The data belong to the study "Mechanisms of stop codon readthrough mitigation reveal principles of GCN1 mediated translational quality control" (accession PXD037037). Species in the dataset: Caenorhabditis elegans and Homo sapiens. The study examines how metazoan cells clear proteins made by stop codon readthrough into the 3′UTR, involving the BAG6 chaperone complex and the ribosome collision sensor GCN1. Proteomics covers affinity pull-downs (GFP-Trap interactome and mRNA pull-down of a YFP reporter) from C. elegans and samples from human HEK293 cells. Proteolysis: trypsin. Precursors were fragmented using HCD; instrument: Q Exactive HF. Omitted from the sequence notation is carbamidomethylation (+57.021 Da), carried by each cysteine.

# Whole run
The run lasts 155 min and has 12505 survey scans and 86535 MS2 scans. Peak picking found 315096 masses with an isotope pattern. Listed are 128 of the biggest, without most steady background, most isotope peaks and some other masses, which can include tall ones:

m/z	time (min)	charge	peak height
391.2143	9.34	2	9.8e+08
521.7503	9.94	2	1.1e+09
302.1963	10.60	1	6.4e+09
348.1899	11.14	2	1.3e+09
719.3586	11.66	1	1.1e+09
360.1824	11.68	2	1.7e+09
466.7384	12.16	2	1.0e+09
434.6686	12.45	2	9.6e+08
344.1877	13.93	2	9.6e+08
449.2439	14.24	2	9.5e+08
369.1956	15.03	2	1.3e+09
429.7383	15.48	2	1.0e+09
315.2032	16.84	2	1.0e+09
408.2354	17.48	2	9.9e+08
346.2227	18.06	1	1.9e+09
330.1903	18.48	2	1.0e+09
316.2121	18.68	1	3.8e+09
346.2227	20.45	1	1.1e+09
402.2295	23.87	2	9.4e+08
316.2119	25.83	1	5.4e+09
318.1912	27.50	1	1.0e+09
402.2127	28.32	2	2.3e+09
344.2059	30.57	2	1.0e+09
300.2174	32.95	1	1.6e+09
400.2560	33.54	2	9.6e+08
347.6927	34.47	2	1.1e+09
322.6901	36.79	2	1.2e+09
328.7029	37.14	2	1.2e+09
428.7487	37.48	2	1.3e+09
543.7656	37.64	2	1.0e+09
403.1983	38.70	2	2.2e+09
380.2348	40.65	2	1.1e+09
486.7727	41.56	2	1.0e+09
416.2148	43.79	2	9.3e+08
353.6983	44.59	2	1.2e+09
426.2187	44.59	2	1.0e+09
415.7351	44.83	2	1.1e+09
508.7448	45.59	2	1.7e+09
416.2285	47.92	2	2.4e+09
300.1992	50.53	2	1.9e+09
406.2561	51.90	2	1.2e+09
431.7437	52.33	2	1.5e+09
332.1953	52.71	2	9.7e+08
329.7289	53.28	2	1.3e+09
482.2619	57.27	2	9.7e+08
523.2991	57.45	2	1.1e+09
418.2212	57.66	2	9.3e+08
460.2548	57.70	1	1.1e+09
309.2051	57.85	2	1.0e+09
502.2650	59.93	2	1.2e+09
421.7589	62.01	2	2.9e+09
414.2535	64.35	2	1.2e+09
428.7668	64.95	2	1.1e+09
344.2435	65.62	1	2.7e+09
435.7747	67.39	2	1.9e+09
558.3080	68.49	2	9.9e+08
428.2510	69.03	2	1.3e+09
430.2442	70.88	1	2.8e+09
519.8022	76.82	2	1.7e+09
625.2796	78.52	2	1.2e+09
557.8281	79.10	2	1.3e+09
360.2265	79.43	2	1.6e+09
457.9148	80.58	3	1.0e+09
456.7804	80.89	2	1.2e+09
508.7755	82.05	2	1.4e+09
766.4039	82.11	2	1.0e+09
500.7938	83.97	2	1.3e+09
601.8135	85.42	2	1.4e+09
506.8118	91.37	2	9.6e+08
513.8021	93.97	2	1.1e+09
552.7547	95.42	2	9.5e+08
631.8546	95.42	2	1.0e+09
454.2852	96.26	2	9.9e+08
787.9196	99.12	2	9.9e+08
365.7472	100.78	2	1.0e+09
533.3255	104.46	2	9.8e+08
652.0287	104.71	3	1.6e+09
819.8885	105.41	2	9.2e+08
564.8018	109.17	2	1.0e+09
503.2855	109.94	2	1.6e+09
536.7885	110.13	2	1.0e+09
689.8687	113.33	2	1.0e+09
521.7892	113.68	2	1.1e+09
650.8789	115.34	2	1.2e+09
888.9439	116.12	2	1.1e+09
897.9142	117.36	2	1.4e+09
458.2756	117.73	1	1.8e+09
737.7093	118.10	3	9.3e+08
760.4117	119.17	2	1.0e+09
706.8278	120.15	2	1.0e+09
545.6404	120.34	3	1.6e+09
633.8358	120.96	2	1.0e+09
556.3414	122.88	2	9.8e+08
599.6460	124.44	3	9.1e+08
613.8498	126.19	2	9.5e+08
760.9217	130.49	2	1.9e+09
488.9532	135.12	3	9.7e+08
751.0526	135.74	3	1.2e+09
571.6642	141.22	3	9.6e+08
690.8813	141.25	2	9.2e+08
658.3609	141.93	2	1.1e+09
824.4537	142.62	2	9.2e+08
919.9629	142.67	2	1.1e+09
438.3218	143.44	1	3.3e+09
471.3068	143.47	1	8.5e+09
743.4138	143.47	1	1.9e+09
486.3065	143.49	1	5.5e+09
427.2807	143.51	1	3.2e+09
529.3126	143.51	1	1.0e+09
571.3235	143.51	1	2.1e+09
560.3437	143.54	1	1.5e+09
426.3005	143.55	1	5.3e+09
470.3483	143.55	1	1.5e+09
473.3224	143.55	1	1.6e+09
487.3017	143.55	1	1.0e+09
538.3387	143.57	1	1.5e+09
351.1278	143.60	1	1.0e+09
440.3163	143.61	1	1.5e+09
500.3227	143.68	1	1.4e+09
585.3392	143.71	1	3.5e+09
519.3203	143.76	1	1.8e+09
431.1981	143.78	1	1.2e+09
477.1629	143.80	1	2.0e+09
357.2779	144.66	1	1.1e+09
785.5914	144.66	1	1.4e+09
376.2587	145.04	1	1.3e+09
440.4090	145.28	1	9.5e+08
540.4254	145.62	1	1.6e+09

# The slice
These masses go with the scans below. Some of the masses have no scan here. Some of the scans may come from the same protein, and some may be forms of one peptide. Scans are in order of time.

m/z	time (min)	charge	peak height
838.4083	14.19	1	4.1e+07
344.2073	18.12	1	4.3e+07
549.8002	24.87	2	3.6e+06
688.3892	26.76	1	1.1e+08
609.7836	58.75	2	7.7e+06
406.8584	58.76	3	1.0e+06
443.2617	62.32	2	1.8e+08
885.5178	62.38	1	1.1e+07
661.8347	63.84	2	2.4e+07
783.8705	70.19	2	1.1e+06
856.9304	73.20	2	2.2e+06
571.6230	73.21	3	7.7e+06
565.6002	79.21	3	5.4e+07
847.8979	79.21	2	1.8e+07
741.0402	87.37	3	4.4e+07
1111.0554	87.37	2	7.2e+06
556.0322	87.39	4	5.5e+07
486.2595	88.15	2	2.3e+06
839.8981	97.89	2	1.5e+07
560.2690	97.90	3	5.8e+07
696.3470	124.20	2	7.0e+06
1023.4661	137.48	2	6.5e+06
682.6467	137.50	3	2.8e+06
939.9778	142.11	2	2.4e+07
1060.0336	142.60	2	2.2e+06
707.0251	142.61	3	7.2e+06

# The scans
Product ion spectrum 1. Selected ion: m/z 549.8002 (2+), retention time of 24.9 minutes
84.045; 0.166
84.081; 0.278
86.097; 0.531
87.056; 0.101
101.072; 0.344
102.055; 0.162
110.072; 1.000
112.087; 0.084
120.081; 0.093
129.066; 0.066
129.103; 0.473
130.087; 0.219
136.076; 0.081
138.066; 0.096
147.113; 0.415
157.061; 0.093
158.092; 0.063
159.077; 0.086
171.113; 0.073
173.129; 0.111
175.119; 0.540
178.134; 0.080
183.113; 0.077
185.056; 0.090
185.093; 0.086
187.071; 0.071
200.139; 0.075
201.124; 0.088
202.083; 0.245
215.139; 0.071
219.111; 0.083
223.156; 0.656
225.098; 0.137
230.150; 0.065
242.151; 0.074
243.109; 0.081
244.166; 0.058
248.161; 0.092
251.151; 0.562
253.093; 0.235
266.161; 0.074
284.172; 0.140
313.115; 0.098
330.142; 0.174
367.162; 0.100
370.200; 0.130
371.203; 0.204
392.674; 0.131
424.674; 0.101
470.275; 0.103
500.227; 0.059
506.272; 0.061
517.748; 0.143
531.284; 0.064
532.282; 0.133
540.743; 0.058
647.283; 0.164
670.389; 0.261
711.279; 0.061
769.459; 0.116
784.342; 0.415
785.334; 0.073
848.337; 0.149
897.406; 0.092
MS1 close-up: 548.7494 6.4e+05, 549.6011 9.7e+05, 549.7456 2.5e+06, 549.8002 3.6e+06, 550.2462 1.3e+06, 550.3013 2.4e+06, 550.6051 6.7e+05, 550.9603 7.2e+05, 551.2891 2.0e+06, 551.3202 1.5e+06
Ion assignments:
84.045: Imm-Q-NH3
84.081: Imm-K-NH3
86.097: Imm-L/I
87.056: Imm-N
101.072: Imm-Q
110.072: Imm-H
129.103: y1-H2O
130.087: y1-NH3
147.113: y1
185.056: b2-NH3
202.083: b2
266.161: y2-H2O
284.172: y2
313.115: b3-NH3
330.142: b3
371.203: y3
470.275: y4
670.389: y6
769.459: y7
Possible peptides: {"SNQVSLVSHK": "99%"}
Source protein: Autophagy-related protein 18 (atg-18, O16466)

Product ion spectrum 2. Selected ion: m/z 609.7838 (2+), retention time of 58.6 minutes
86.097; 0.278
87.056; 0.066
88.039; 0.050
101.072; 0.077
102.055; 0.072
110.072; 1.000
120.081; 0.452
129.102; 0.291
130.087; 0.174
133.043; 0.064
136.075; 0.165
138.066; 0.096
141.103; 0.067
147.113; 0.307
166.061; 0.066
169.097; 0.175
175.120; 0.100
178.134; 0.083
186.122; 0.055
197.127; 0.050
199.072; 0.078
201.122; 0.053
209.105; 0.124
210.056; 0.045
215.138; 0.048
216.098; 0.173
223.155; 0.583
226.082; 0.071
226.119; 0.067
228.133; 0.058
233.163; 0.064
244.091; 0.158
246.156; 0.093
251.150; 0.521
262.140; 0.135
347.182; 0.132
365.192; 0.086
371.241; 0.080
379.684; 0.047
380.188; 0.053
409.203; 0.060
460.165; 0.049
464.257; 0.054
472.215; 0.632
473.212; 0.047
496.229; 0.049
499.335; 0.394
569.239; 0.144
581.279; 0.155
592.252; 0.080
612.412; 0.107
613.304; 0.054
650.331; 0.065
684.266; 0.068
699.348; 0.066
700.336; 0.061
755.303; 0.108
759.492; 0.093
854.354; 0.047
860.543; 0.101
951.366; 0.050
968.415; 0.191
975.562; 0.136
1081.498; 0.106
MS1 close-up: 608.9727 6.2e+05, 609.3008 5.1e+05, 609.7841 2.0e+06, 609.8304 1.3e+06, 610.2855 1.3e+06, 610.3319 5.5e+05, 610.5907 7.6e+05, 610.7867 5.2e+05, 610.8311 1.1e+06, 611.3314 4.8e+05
Ion assignments:
86.097: Imm-L/I
87.056: Imm-N
88.039: Imm-D
110.072: Imm-H
120.081: Imm-F
129.102: y1-H2O
130.087: y1-NH3
133.043: Imm-C(cam)
147.113: y1
223.155: a2
228.133: internal LN
251.150: b2
262.140: y2
347.182: b3-H2O
365.192: b3
464.257: b4
569.239: y4
650.331: b6
684.266: y5
755.303: y6
968.415: y8
1081.498: y9
Possible peptides: {"HLNVADCFDK": "99%"}
Source protein: Large ribosomal subunit protein mL62 (mrpl-58, Q95QC2)
Probable second peptide in the scan: NEDTFIPVRK (2+), giving b2 244.091, b4 460.165, y4 499.335, y6 759.492, y8 975.562

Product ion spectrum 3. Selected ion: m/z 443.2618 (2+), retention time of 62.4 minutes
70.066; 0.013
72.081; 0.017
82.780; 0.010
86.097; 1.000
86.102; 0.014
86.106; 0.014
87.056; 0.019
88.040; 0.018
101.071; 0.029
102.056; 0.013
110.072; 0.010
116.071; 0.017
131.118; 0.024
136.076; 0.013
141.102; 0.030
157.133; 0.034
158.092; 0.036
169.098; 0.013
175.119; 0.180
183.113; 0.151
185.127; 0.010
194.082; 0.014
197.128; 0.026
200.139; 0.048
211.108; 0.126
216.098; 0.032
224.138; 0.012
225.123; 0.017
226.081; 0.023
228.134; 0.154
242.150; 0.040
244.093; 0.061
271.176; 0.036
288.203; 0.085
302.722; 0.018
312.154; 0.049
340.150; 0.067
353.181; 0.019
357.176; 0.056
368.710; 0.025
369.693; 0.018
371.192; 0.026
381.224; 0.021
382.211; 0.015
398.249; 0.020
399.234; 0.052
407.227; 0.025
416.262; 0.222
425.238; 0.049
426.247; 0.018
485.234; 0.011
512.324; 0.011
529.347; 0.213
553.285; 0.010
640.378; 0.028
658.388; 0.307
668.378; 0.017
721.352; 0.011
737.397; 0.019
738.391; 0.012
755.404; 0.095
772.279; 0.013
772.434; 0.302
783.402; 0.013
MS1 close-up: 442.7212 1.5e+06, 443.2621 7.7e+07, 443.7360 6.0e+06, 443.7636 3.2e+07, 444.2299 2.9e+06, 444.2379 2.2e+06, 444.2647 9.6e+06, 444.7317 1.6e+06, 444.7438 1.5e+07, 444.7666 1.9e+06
Ion assignments:
86.097: Imm-L/I
87.056: Imm-N
101.071: Imm-Q
102.056: Imm-E
158.092: y1-NH3
175.119: y1
200.139: a2
211.108: b2-NH3
216.098: internal NE-CO
226.081: internal NE-H2O
228.134: b2
242.150: internal LQ
244.093: internal NE
271.176: y2-NH3
288.203: y2
340.150: b3-NH3
353.181: internal ELQ-H2O
357.176: b3
371.192: internal ELQ
398.249: y3-H2O
399.234: y3-NH3
416.262: y3
485.234: internal NELQ
512.324: y4-NH3
529.347: y4
640.378: y5-H2O
658.388: y5
755.404: y6-NH3
772.434: y6
Possible peptides: {"LNELQLR": "95%"}
Source protein: GOLD domain-containing protein (tmed-4, Q9U1Z4)

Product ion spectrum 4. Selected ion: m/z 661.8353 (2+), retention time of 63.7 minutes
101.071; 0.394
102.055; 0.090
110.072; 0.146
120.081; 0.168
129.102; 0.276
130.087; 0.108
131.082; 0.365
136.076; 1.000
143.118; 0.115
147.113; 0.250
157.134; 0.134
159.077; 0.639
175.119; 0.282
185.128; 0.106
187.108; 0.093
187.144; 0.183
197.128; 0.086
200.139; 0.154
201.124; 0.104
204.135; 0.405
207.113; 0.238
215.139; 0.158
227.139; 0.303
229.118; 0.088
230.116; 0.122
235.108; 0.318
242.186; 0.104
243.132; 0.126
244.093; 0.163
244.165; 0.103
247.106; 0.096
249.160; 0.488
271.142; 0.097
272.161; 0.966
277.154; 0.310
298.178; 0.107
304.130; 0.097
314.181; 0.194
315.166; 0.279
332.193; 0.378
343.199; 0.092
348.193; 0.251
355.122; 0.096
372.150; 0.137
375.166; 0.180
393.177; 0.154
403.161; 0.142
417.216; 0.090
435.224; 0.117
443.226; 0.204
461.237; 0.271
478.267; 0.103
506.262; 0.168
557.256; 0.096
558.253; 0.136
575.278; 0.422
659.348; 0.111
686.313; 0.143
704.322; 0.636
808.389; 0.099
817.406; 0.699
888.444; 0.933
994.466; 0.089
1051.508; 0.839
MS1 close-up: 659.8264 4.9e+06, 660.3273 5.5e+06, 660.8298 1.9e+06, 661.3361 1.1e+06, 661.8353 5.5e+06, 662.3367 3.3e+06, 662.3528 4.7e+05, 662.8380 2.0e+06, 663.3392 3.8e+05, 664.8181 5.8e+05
Ion assignments:
101.071: Imm-Q
102.055: Imm-E
129.102: y1-H2O
130.087: y1-NH3
131.082: a2
136.076: Imm-Y
147.113: y1
157.134: internal AI-CO
159.077: b2
185.128: internal AI
187.108: y2-NH3
204.135: y2
207.113: internal YA-CO
215.139: internal IE-CO
235.108: internal YA
243.132: internal IE
244.093: internal EN
244.165: a3
249.160: internal IY-CO
272.161: b3
277.154: internal IY
314.181: y3-H2O
315.166: y3-NH3
332.193: y3
348.193: internal AIY
372.150: internal NEQ
417.216: b4-H2O
435.224: b4
443.226: y4-H2O
461.237: y4
478.267: a5
506.262: b5
558.253: y5-NH3
575.278: y5
686.313: y6-H2O
704.322: y6
817.406: y7
888.444: y8
1051.508: y9
Possible peptides: {"SAIYAIENEQGK": "99%"}
Source protein: Large ribosomal subunit protein mL62 (mrpl-58, Q95QC2)

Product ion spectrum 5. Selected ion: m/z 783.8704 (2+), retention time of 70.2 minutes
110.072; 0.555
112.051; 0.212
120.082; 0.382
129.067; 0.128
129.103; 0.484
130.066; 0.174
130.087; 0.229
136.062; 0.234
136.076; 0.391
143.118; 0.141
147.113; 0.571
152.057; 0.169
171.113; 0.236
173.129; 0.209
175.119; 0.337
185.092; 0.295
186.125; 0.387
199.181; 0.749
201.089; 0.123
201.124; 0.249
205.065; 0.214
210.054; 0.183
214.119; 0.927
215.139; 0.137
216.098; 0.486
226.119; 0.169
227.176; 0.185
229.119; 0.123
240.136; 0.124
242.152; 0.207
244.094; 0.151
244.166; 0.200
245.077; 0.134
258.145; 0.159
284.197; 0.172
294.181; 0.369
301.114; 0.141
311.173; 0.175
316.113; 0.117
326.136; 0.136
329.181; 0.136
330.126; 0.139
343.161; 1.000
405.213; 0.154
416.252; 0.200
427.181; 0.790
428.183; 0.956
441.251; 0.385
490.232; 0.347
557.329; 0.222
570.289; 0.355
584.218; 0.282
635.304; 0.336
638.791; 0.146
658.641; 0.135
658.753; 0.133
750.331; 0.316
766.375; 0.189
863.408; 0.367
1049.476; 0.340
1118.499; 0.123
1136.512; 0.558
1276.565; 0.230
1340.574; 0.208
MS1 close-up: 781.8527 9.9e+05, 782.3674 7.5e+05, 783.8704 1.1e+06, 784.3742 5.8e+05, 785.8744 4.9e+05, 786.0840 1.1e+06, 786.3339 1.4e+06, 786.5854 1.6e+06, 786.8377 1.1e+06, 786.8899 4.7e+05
Ion assignments:
175.119: y1
199.181: a2
227.176: b2
284.197: b3
405.213: y3
635.304: y5
750.331: y6
863.408: y7
1049.476: y9
1118.499: y10-H2O
1136.512: y10
1276.565: y12-CH4SO
1340.574: y12
Possible peptides: {"LLGM[+15.9949]SGEIDTETER": "99%"}
Source protein: DIS3-like exonuclease 2 (disl-2, Q09568)

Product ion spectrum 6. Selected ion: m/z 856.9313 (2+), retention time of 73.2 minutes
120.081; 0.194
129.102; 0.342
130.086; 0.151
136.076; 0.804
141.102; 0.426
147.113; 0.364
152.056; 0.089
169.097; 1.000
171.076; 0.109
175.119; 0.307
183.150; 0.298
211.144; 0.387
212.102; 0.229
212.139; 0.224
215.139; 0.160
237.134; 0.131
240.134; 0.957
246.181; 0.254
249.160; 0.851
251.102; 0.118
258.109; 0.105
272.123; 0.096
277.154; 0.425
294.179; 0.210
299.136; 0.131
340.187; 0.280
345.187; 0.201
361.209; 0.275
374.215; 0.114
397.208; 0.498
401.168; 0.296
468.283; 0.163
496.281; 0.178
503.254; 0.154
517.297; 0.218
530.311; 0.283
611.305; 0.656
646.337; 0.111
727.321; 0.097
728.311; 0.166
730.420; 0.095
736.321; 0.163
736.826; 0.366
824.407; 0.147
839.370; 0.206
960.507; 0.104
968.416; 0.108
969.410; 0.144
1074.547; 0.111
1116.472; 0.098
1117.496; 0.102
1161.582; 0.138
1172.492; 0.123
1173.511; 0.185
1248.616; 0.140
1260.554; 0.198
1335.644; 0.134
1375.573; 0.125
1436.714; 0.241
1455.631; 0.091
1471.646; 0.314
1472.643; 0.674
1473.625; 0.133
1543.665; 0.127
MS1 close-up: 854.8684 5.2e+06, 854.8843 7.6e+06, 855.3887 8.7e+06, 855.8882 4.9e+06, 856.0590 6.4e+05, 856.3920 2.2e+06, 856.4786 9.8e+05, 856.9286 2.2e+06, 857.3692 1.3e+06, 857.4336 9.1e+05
Ion assignments:
120.081: Imm-F
129.102: y1-H2O
130.086: y1-NH3
136.076: Imm-Y
147.113: y1
249.160: a2
277.154: b2
294.179: y2
530.311: y4
730.420: y6
960.507: y8
1074.547: y9
1161.582: y10
1248.616: y11
1335.644: y12
Possible peptides: {"YLTSSSNTETVHVFK": "99%"}
Source protein: Autophagy-related protein 18 (atg-18, O16466)

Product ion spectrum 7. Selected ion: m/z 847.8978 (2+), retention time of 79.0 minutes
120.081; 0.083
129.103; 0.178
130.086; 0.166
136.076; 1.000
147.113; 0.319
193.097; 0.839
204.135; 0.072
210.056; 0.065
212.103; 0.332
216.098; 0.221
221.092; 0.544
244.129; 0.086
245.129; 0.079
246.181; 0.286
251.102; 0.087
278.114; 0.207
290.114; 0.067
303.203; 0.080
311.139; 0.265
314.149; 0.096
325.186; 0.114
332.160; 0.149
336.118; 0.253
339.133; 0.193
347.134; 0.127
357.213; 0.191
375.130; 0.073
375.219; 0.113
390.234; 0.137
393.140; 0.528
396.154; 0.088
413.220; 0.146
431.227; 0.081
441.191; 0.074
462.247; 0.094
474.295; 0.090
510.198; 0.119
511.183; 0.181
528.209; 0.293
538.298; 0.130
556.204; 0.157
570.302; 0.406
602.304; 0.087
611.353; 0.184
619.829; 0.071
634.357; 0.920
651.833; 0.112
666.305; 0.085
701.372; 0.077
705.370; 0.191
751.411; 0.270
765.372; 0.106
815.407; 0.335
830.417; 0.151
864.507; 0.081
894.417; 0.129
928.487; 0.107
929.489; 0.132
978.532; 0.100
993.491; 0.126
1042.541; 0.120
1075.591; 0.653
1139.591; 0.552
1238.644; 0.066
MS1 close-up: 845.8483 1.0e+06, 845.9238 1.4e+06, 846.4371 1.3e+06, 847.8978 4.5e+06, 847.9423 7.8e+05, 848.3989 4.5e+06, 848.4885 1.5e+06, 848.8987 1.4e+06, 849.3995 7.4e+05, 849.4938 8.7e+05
Ion assignments:
129.103: y1-H2O
130.086: y1-NH3
136.076: Imm-Y
147.113: y1
193.097: a2
212.103: internal PN
221.092: b2
246.181: y2
278.114: b3
325.186: internal PNI
336.118: internal YGD
357.213: y3-H2O
375.130: b4-H2O
375.219: y3
393.140: b4
441.191: internal GM[+15.9949]HV
474.295: y4
528.209: a5
538.298: y10-CH4SO++
556.204: b5
570.302: y10++
611.353: y5
619.829: y11-CH4SO++
651.833: y11++
666.305: internal PNIGM[+15.9949]H
751.411: y7-CH4SO
815.407: y7
928.487: y8
978.532: y9-CH4SO
1042.541: y9
1075.591: y10-CH4SO
1139.591: y10
Possible peptides: {"GYGDYPNIGM[+15.9949]HVEVK": "99%"}
Source protein: GOLD domain-containing protein (tmed-4, Q9U1Z4)

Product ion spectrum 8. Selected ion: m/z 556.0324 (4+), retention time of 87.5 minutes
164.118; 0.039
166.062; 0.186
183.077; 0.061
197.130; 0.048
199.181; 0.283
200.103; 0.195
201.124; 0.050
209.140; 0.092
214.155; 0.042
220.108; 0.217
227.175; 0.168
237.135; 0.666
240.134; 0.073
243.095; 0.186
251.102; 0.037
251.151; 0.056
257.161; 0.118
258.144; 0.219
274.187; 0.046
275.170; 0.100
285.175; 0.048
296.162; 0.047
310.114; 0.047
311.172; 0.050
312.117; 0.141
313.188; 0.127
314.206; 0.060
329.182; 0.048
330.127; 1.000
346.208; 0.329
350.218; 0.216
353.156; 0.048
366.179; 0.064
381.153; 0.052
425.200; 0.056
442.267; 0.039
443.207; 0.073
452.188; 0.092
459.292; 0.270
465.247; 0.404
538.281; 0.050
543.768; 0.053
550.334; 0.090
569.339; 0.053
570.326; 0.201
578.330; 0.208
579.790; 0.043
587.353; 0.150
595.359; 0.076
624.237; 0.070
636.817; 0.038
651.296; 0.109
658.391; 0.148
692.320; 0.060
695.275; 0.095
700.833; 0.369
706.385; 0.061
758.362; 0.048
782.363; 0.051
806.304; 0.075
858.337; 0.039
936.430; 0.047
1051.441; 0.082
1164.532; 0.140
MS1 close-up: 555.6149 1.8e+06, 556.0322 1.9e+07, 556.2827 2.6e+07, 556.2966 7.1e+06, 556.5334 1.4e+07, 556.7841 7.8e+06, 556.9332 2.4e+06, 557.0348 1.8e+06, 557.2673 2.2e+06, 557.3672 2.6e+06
Ion assignments:
200.103: internal QA
209.140: a2
237.135: b2
251.151: internal HL
257.161: y2-H2O
258.144: y2-NH3
275.170: y2
310.114: internal GDH
313.188: internal IQA
329.182: y3-NH3
346.208: y3
350.218: b3
366.179: internal HLD
381.153: internal AGDH
442.267: y4-NH3
452.188: internal DHAQ
459.292: y4
465.247: b4
543.768: b10++
550.334: a5
570.326: y5-NH3
578.330: b5
587.353: y5
636.817: y11++
658.391: y6
692.320: b13-NH3++
700.833: b13++
706.385: b6
758.362: y14++
782.363: b14++
Possible peptides: {"VHLDIQAGDHAQDYAQIAQK": "99%"}
Source protein: GOLD domain-containing protein (tmed-4, Q9U1Z4)

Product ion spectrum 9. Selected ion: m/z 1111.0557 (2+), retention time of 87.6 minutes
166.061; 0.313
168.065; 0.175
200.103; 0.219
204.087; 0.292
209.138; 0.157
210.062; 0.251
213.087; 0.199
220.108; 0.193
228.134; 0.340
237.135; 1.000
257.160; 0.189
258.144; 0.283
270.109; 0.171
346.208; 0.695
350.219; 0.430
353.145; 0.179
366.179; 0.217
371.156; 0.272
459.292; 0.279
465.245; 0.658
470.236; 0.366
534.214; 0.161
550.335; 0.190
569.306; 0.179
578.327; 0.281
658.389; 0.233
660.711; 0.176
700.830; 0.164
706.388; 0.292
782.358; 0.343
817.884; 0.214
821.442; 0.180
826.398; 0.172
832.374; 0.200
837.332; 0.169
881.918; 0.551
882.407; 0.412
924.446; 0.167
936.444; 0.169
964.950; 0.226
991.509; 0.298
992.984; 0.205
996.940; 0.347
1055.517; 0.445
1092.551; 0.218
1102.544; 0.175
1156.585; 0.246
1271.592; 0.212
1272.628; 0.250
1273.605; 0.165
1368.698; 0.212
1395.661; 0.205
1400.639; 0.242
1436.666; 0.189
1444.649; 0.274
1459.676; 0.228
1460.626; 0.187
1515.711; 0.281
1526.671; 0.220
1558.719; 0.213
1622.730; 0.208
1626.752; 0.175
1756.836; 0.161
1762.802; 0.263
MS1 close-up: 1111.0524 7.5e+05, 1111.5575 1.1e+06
Same neutral mass as scan 8, in a different charge state and at about the same time. The peaks in common include that scan's b4, b5, b6, b13++, b14++, y3, y4 and y6.
Ion assignments:
200.103: internal QA
209.138: a2
237.135: b2
257.160: y2-H2O
258.144: y2-NH3
346.208: y3
350.219: b3
366.179: internal HLD
459.292: y4
465.245: b4
550.335: a5
578.327: b5
658.389: y6
700.830: b13++
706.388: b6
782.358: b14++
817.884: b15++
821.442: y7
881.918: b16++
936.444: y17++
964.950: b18-H2O++
992.984: y18++
1102.544: parent-NH3++
1272.628: y11
1400.639: b13
1515.711: y14
1626.752: y15-NH3
1756.836: y16
1762.802: b16
Possible peptides: {"VHLDIQAGDHAQDYAQIAQK": "99%"}
Source protein: GOLD domain-containing protein (tmed-4, Q9U1Z4)

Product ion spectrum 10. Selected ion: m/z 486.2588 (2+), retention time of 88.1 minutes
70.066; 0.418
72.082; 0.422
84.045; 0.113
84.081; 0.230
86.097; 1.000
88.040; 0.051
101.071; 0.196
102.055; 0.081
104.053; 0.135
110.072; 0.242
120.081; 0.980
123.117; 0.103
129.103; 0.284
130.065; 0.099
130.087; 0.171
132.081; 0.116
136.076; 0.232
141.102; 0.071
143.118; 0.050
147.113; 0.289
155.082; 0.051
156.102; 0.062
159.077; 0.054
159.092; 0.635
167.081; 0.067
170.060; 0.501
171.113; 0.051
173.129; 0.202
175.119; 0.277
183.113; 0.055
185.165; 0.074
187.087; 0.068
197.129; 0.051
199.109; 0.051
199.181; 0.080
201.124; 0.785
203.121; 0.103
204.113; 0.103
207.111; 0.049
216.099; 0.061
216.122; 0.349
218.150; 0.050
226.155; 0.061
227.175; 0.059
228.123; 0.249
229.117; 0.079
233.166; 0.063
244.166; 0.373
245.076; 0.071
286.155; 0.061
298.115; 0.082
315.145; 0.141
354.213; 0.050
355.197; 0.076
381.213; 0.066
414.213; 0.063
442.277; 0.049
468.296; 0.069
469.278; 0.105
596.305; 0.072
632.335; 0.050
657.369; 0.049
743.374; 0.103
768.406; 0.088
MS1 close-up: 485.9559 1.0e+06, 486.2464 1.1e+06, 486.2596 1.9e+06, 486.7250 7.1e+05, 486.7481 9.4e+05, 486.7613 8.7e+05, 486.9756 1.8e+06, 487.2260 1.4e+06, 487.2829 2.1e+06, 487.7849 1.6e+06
Ion assignments:
70.066: Imm-P
72.082: Imm-V
84.045: Imm-Q-NH3
84.081: Imm-K-NH3
101.071: Imm-Q
129.103: y1-H2O
130.087: y1-NH3
147.113: y1
159.092: Imm-W
226.155: y2-H2O
244.166: y2
298.115: b2-NH3
315.145: b2
354.213: y3-H2O
355.197: y3-NH3
414.213: b3
657.369: y5
768.406: y6-NH3
Possible peptides: {"WQVWQPK": "99%"}
Source protein: Acetylcholine receptor-like protein cup-4 (cup-4, P34271)

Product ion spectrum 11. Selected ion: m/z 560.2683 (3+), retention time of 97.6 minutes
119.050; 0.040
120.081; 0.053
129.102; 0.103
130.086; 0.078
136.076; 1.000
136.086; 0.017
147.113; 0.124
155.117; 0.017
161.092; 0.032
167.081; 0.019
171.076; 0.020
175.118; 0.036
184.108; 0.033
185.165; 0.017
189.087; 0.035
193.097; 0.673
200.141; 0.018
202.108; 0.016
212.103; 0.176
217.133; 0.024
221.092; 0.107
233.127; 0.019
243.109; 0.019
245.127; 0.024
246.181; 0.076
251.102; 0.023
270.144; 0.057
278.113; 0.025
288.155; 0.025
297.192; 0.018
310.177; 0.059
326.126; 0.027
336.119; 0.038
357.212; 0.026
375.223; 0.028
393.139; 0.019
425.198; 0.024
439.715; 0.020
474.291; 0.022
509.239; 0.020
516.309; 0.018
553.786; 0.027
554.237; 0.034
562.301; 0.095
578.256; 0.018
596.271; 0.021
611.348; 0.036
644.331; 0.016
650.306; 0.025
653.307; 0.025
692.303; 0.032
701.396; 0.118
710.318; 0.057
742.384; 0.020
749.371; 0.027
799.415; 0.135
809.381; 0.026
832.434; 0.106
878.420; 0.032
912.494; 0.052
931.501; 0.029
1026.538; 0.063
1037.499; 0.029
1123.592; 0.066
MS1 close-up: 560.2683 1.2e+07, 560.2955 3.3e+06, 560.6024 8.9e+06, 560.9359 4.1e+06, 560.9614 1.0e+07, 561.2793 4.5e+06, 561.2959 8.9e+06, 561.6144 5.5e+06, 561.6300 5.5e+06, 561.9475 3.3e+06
Relative to scan 7, the neutral mass is about 16.00 Da lighter. The peaks in common include scan 7's b2, b3, b4, y1, y2, y3, y4 and y5. Moved by the same mass, divided by the ion's charge: that scan's y7 to 799.415, y8 to 912.494, y9 to 1026.538, y10 to 1123.592, y10++ to 562.301.
Ion assignments:
129.102: y1-H2O
130.086: y1-NH3
136.076: Imm-Y
147.113: y1
184.108: internal PN-CO
193.097: a2
212.103: internal PN
221.092: b2
246.181: y2
278.113: b3
326.126: internal GMH
336.119: internal YGD
357.212: y3-H2O
375.223: y3
393.139: b4
425.198: internal GMHV
474.291: y4
553.786: y10-NH3++
562.301: y10++
611.348: y5
650.306: internal PNIGMH
742.384: y6
799.415: y7
912.494: y8
1026.538: y9
1123.592: y10
Possible peptides: {"GYGDYPNIGMHVEVK": "99%"}
Source protein: GOLD domain-containing protein (tmed-4, Q9U1Z4)

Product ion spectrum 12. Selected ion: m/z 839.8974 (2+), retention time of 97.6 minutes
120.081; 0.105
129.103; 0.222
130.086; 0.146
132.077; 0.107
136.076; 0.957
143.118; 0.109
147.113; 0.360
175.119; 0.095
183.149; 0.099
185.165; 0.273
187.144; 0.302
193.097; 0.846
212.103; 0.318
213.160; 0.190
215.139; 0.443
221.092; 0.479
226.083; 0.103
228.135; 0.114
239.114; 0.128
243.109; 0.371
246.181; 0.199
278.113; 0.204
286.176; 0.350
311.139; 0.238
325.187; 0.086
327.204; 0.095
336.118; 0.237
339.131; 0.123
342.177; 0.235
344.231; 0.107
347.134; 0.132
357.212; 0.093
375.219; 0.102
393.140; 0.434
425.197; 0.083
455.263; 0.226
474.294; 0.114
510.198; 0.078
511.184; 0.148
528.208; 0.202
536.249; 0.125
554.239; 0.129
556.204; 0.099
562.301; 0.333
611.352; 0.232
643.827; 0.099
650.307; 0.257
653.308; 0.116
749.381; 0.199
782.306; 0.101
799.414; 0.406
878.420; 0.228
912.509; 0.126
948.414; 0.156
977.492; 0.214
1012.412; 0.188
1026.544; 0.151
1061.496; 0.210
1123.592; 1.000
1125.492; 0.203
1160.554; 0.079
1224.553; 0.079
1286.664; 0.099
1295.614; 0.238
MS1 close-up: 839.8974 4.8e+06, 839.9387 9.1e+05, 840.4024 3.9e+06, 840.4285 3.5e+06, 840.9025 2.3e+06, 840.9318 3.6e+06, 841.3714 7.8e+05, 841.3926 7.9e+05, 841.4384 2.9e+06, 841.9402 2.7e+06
Same neutral mass as scan 11, in a different charge state and at about the same time. Recurring here: scan 11's y1, y2, y4, y5, y7, y9, y10 and y10++.
Ion assignments:
129.103: y1-H2O
130.086: y1-NH3
136.076: Imm-Y
147.113: y1
193.097: a2
212.103: internal PN
221.092: b2
228.135: internal NI
246.181: y2
278.113: b3
325.187: internal PNI
336.118: internal YGD
357.212: y3-H2O
393.140: b4
425.197: internal GMHV
474.294: y4
528.208: a5
556.204: b5
562.301: y10++
611.352: y5
643.827: y11++
650.307: internal PNIGMH
799.414: y7
1026.544: y9
1123.592: y10
1286.664: y11
Possible peptides: {"GYGDYPNIGMHVEVK": "99%"}
Source protein: GOLD domain-containing protein (tmed-4, Q9U1Z4)
Probable second peptide in the scan: VINQVLTEMDGM[+15.9949]NAK (2+), giving b2 213.160, b3 327.204, b4 455.263, y5 536.249, y9 1012.412, y10 1125.492, y11 1224.553

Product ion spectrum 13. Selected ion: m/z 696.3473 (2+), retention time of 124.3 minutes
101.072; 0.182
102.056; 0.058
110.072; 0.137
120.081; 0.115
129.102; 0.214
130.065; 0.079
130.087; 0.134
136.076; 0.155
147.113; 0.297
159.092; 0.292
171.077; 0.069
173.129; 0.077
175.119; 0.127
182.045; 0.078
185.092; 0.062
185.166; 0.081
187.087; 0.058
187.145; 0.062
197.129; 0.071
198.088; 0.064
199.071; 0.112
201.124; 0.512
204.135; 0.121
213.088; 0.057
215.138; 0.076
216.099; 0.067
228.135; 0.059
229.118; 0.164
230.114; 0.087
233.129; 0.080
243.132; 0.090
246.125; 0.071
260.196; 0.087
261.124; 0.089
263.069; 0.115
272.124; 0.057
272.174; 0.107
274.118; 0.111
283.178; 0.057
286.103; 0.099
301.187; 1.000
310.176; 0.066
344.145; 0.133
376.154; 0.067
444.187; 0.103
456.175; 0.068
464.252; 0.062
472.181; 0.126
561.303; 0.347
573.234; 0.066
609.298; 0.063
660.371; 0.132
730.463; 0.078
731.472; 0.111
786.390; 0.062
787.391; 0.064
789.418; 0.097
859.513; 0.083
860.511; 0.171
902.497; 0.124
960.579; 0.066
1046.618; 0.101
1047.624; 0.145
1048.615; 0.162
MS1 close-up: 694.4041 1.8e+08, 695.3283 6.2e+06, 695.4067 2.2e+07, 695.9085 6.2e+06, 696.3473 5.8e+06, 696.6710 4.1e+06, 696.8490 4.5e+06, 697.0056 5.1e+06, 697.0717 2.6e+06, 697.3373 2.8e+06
Ion assignments:
102.056: a1
129.102: y1-H2O
130.087: y1-NH3
136.076: Imm-Y
147.113: y1
159.092: Imm-W
199.071: b2-H2O
204.135: y2
283.178: y3-H2O
286.103: b3-H2O
301.187: y3
464.252: y4
472.181: b4-H2O
561.303: y5
660.371: y6
789.418: y7
902.497: y8
Possible peptides: {"ESSWLEVPYPGK": "99%"}
Source protein: Solute carrier family 23 member 2 (C51E3.6, Q18771)

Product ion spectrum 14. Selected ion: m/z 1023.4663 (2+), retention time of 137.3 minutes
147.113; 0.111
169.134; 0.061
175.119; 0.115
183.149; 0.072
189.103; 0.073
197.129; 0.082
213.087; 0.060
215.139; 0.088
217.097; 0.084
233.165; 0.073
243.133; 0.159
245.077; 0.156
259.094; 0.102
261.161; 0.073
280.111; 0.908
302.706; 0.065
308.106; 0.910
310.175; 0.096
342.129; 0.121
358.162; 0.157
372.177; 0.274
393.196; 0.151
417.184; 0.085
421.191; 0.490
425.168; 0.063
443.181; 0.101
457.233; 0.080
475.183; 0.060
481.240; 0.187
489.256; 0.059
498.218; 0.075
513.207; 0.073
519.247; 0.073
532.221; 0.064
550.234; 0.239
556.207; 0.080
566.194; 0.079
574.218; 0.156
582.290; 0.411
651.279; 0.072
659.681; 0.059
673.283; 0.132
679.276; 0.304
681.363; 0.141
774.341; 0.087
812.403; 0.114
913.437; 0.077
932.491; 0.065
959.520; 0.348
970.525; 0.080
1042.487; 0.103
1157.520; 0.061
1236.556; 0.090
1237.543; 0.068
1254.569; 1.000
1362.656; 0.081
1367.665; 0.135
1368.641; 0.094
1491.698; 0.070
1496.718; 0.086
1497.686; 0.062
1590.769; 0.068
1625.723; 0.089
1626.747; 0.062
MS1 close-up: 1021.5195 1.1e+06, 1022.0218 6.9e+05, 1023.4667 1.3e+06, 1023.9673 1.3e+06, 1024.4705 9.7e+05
Ion assignments:
147.113: y1
213.087: internal PD
215.139: internal IE-CO
233.165: internal FI-CO
243.133: internal IE
245.077: internal DE
259.094: internal EE
261.161: internal FI
280.111: a2
308.106: b2
310.175: y2
342.129: internal PDE
372.177: internal IEE
393.196: a3
421.191: b3
443.181: internal PDET
457.233: y8++
481.240: y4
519.247: internal FIEE
532.221: b4-H2O
550.234: b4
574.218: internal PDETM
582.290: y5
651.279: a5
673.283: internal PDETMV
679.276: b5
681.363: y6
774.341: b6-H2O
812.403: y7
913.437: y8
1042.487: y9
1157.520: y10
1236.556: y11-H2O
1237.543: y11-NH3
1254.569: y11
1367.665: y12
1496.718: y13
1625.723: y14
Possible peptides: {"CFIEEIPDETMVTGNYK": "99%"}
Source protein: GOLD domain-containing protein (tmed-4, Q9U1Z4)

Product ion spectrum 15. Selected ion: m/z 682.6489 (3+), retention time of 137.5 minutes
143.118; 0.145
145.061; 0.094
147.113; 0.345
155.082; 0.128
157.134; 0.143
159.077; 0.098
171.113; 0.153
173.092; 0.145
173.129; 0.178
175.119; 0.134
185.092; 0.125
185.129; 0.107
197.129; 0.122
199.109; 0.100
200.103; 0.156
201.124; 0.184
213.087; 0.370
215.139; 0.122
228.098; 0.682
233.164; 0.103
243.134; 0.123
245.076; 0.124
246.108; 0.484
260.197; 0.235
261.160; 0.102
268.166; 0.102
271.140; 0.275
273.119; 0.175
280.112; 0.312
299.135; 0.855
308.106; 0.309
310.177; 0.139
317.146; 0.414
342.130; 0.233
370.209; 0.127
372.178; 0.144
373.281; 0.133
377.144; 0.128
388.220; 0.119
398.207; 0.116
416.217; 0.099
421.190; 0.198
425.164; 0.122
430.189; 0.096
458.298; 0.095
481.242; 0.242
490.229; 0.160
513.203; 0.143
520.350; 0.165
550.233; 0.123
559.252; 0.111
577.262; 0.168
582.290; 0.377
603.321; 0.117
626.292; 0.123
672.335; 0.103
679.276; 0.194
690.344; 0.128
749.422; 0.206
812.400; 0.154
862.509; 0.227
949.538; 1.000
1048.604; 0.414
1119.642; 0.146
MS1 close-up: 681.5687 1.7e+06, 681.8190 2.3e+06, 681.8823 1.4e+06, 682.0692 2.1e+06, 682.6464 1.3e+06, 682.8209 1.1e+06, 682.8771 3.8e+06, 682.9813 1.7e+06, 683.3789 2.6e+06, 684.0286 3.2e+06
The same neutral mass as scan 14, in a different charge state and at about the same time. Recurring here: scan 14's b3, b4, b5, y1, y2, y4, y5 and y7.
Ion assignments:
147.113: y1
280.112: a2
308.106: b2
310.177: y2
421.190: b3
481.242: y4
550.233: b4
582.290: y5
679.276: b5
812.400: y7
Possible peptides: {"CFIEEIPDETMVTGNYK": "99%"}
Source protein: GOLD domain-containing protein (tmed-4, Q9U1Z4)

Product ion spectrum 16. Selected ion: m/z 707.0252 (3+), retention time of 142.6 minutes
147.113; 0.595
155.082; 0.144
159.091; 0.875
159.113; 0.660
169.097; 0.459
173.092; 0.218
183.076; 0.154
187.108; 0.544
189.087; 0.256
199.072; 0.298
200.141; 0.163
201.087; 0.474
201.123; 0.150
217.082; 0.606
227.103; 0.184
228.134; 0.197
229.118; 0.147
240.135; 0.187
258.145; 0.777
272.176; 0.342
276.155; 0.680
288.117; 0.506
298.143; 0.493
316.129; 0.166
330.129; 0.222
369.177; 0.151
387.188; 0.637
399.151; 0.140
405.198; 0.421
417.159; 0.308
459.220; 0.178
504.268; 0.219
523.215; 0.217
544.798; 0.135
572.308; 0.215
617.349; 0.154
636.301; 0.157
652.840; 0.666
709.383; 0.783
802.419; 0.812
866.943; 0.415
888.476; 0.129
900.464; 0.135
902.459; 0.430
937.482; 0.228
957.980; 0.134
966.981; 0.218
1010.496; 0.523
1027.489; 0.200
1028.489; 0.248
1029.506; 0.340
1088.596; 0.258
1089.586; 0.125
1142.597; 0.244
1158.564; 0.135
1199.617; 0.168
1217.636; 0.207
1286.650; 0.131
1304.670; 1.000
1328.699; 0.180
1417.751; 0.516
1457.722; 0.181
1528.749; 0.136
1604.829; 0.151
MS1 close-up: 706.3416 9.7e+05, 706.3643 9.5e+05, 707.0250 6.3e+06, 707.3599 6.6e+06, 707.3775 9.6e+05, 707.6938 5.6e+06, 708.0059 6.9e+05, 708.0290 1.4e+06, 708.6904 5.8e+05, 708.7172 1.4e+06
Ion assignments:
147.113: y1
159.091: Imm-W
159.113: a2
169.097: b2-H2O
173.092: internal EA-CO
183.076: internal EA-H2O
187.108: b2
189.087: internal SE-CO
199.072: internal SE-H2O
201.087: internal EA
201.123: internal LS
217.082: internal SE
229.118: internal DL
258.145: y2-H2O
276.155: y2
288.117: internal SEA
298.143: b3-H2O
316.129: internal EW
330.129: internal EAE
369.177: b4-H2O
387.188: b4
405.198: y3
417.159: internal SEAE
504.268: y4
544.798: y9++
617.349: y5
652.840: y11++
709.383: y12++
802.419: y13++
866.943: y14++
888.476: y7
902.459: y15++
957.980: y16-H2O++
966.981: y16++
1010.496: y17++
1088.596: y9
1199.617: y10-H2O
1217.636: y10
1286.650: y11-H2O
1304.670: y11
1417.751: y12
Possible peptides: {"VSEAEWLSESLRDLVEEK": "99%"}
Source protein: Large ribosomal subunit protein mL62 (mrpl-58, Q95QC2)

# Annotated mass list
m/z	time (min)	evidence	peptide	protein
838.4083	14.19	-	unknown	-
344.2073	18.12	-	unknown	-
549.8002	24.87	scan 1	SNQVSLVSHK	atg-18
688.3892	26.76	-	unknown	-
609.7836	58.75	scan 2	HLNVADCFDK	mrpl-58
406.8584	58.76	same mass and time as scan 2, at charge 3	HLNVADCFDK	mrpl-58
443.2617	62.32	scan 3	LNELQLR	tmed-4
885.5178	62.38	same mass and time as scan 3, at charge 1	LNELQLR	tmed-4
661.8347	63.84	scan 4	SAIYAIENEQGK	mrpl-58
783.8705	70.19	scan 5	LLGM[+15.9949]SGEIDTETER	disl-2
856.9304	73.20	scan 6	YLTSSSNTETVHVFK	atg-18
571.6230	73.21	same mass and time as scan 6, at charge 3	YLTSSSNTETVHVFK	atg-18
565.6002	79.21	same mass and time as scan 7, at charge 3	GYGDYPNIGM[+15.9949]HVEVK	tmed-4
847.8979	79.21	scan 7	GYGDYPNIGM[+15.9949]HVEVK	tmed-4
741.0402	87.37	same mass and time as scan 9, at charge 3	VHLDIQAGDHAQDYAQIAQK	tmed-4
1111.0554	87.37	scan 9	VHLDIQAGDHAQDYAQIAQK	tmed-4
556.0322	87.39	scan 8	VHLDIQAGDHAQDYAQIAQK	tmed-4
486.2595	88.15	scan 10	WQVWQPK	cup-4
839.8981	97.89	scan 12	GYGDYPNIGMHVEVK	tmed-4
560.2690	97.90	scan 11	GYGDYPNIGMHVEVK	tmed-4
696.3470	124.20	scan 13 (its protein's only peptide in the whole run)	ESSWLEVPYPGK	C51E3.6 (rests on one peptide)
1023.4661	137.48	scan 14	CFIEEIPDETMVTGNYK	tmed-4
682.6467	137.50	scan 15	CFIEEIPDETMVTGNYK	tmed-4
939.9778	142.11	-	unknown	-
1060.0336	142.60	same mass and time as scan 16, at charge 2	VSEAEWLSESLRDLVEEK	mrpl-58
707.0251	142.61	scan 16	VSEAEWLSESLRDLVEEK	mrpl-58

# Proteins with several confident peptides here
- Scans 1 and 6: 2 peptides of Autophagy-related protein 18 (atg-18, O16466). These scans cover residues 248-262 and 322-331 of its 412 residues.
- Scans 2, 4 and 16: 3 peptides of Large ribosomal subunit protein mL62 (mrpl-58, Q95QC2). These scans cover residues 61-78, 100-109 and 112-123 of its 165 residues.
- Scans 3, 7, 8, 9, 11, 12, 14 and 15: 4 peptides of GOLD domain-containing protein (tmed-4, Q9U1Z4). These scans cover residues 28-44, 54-68, 115-134 and 137-143 of its 211 residues.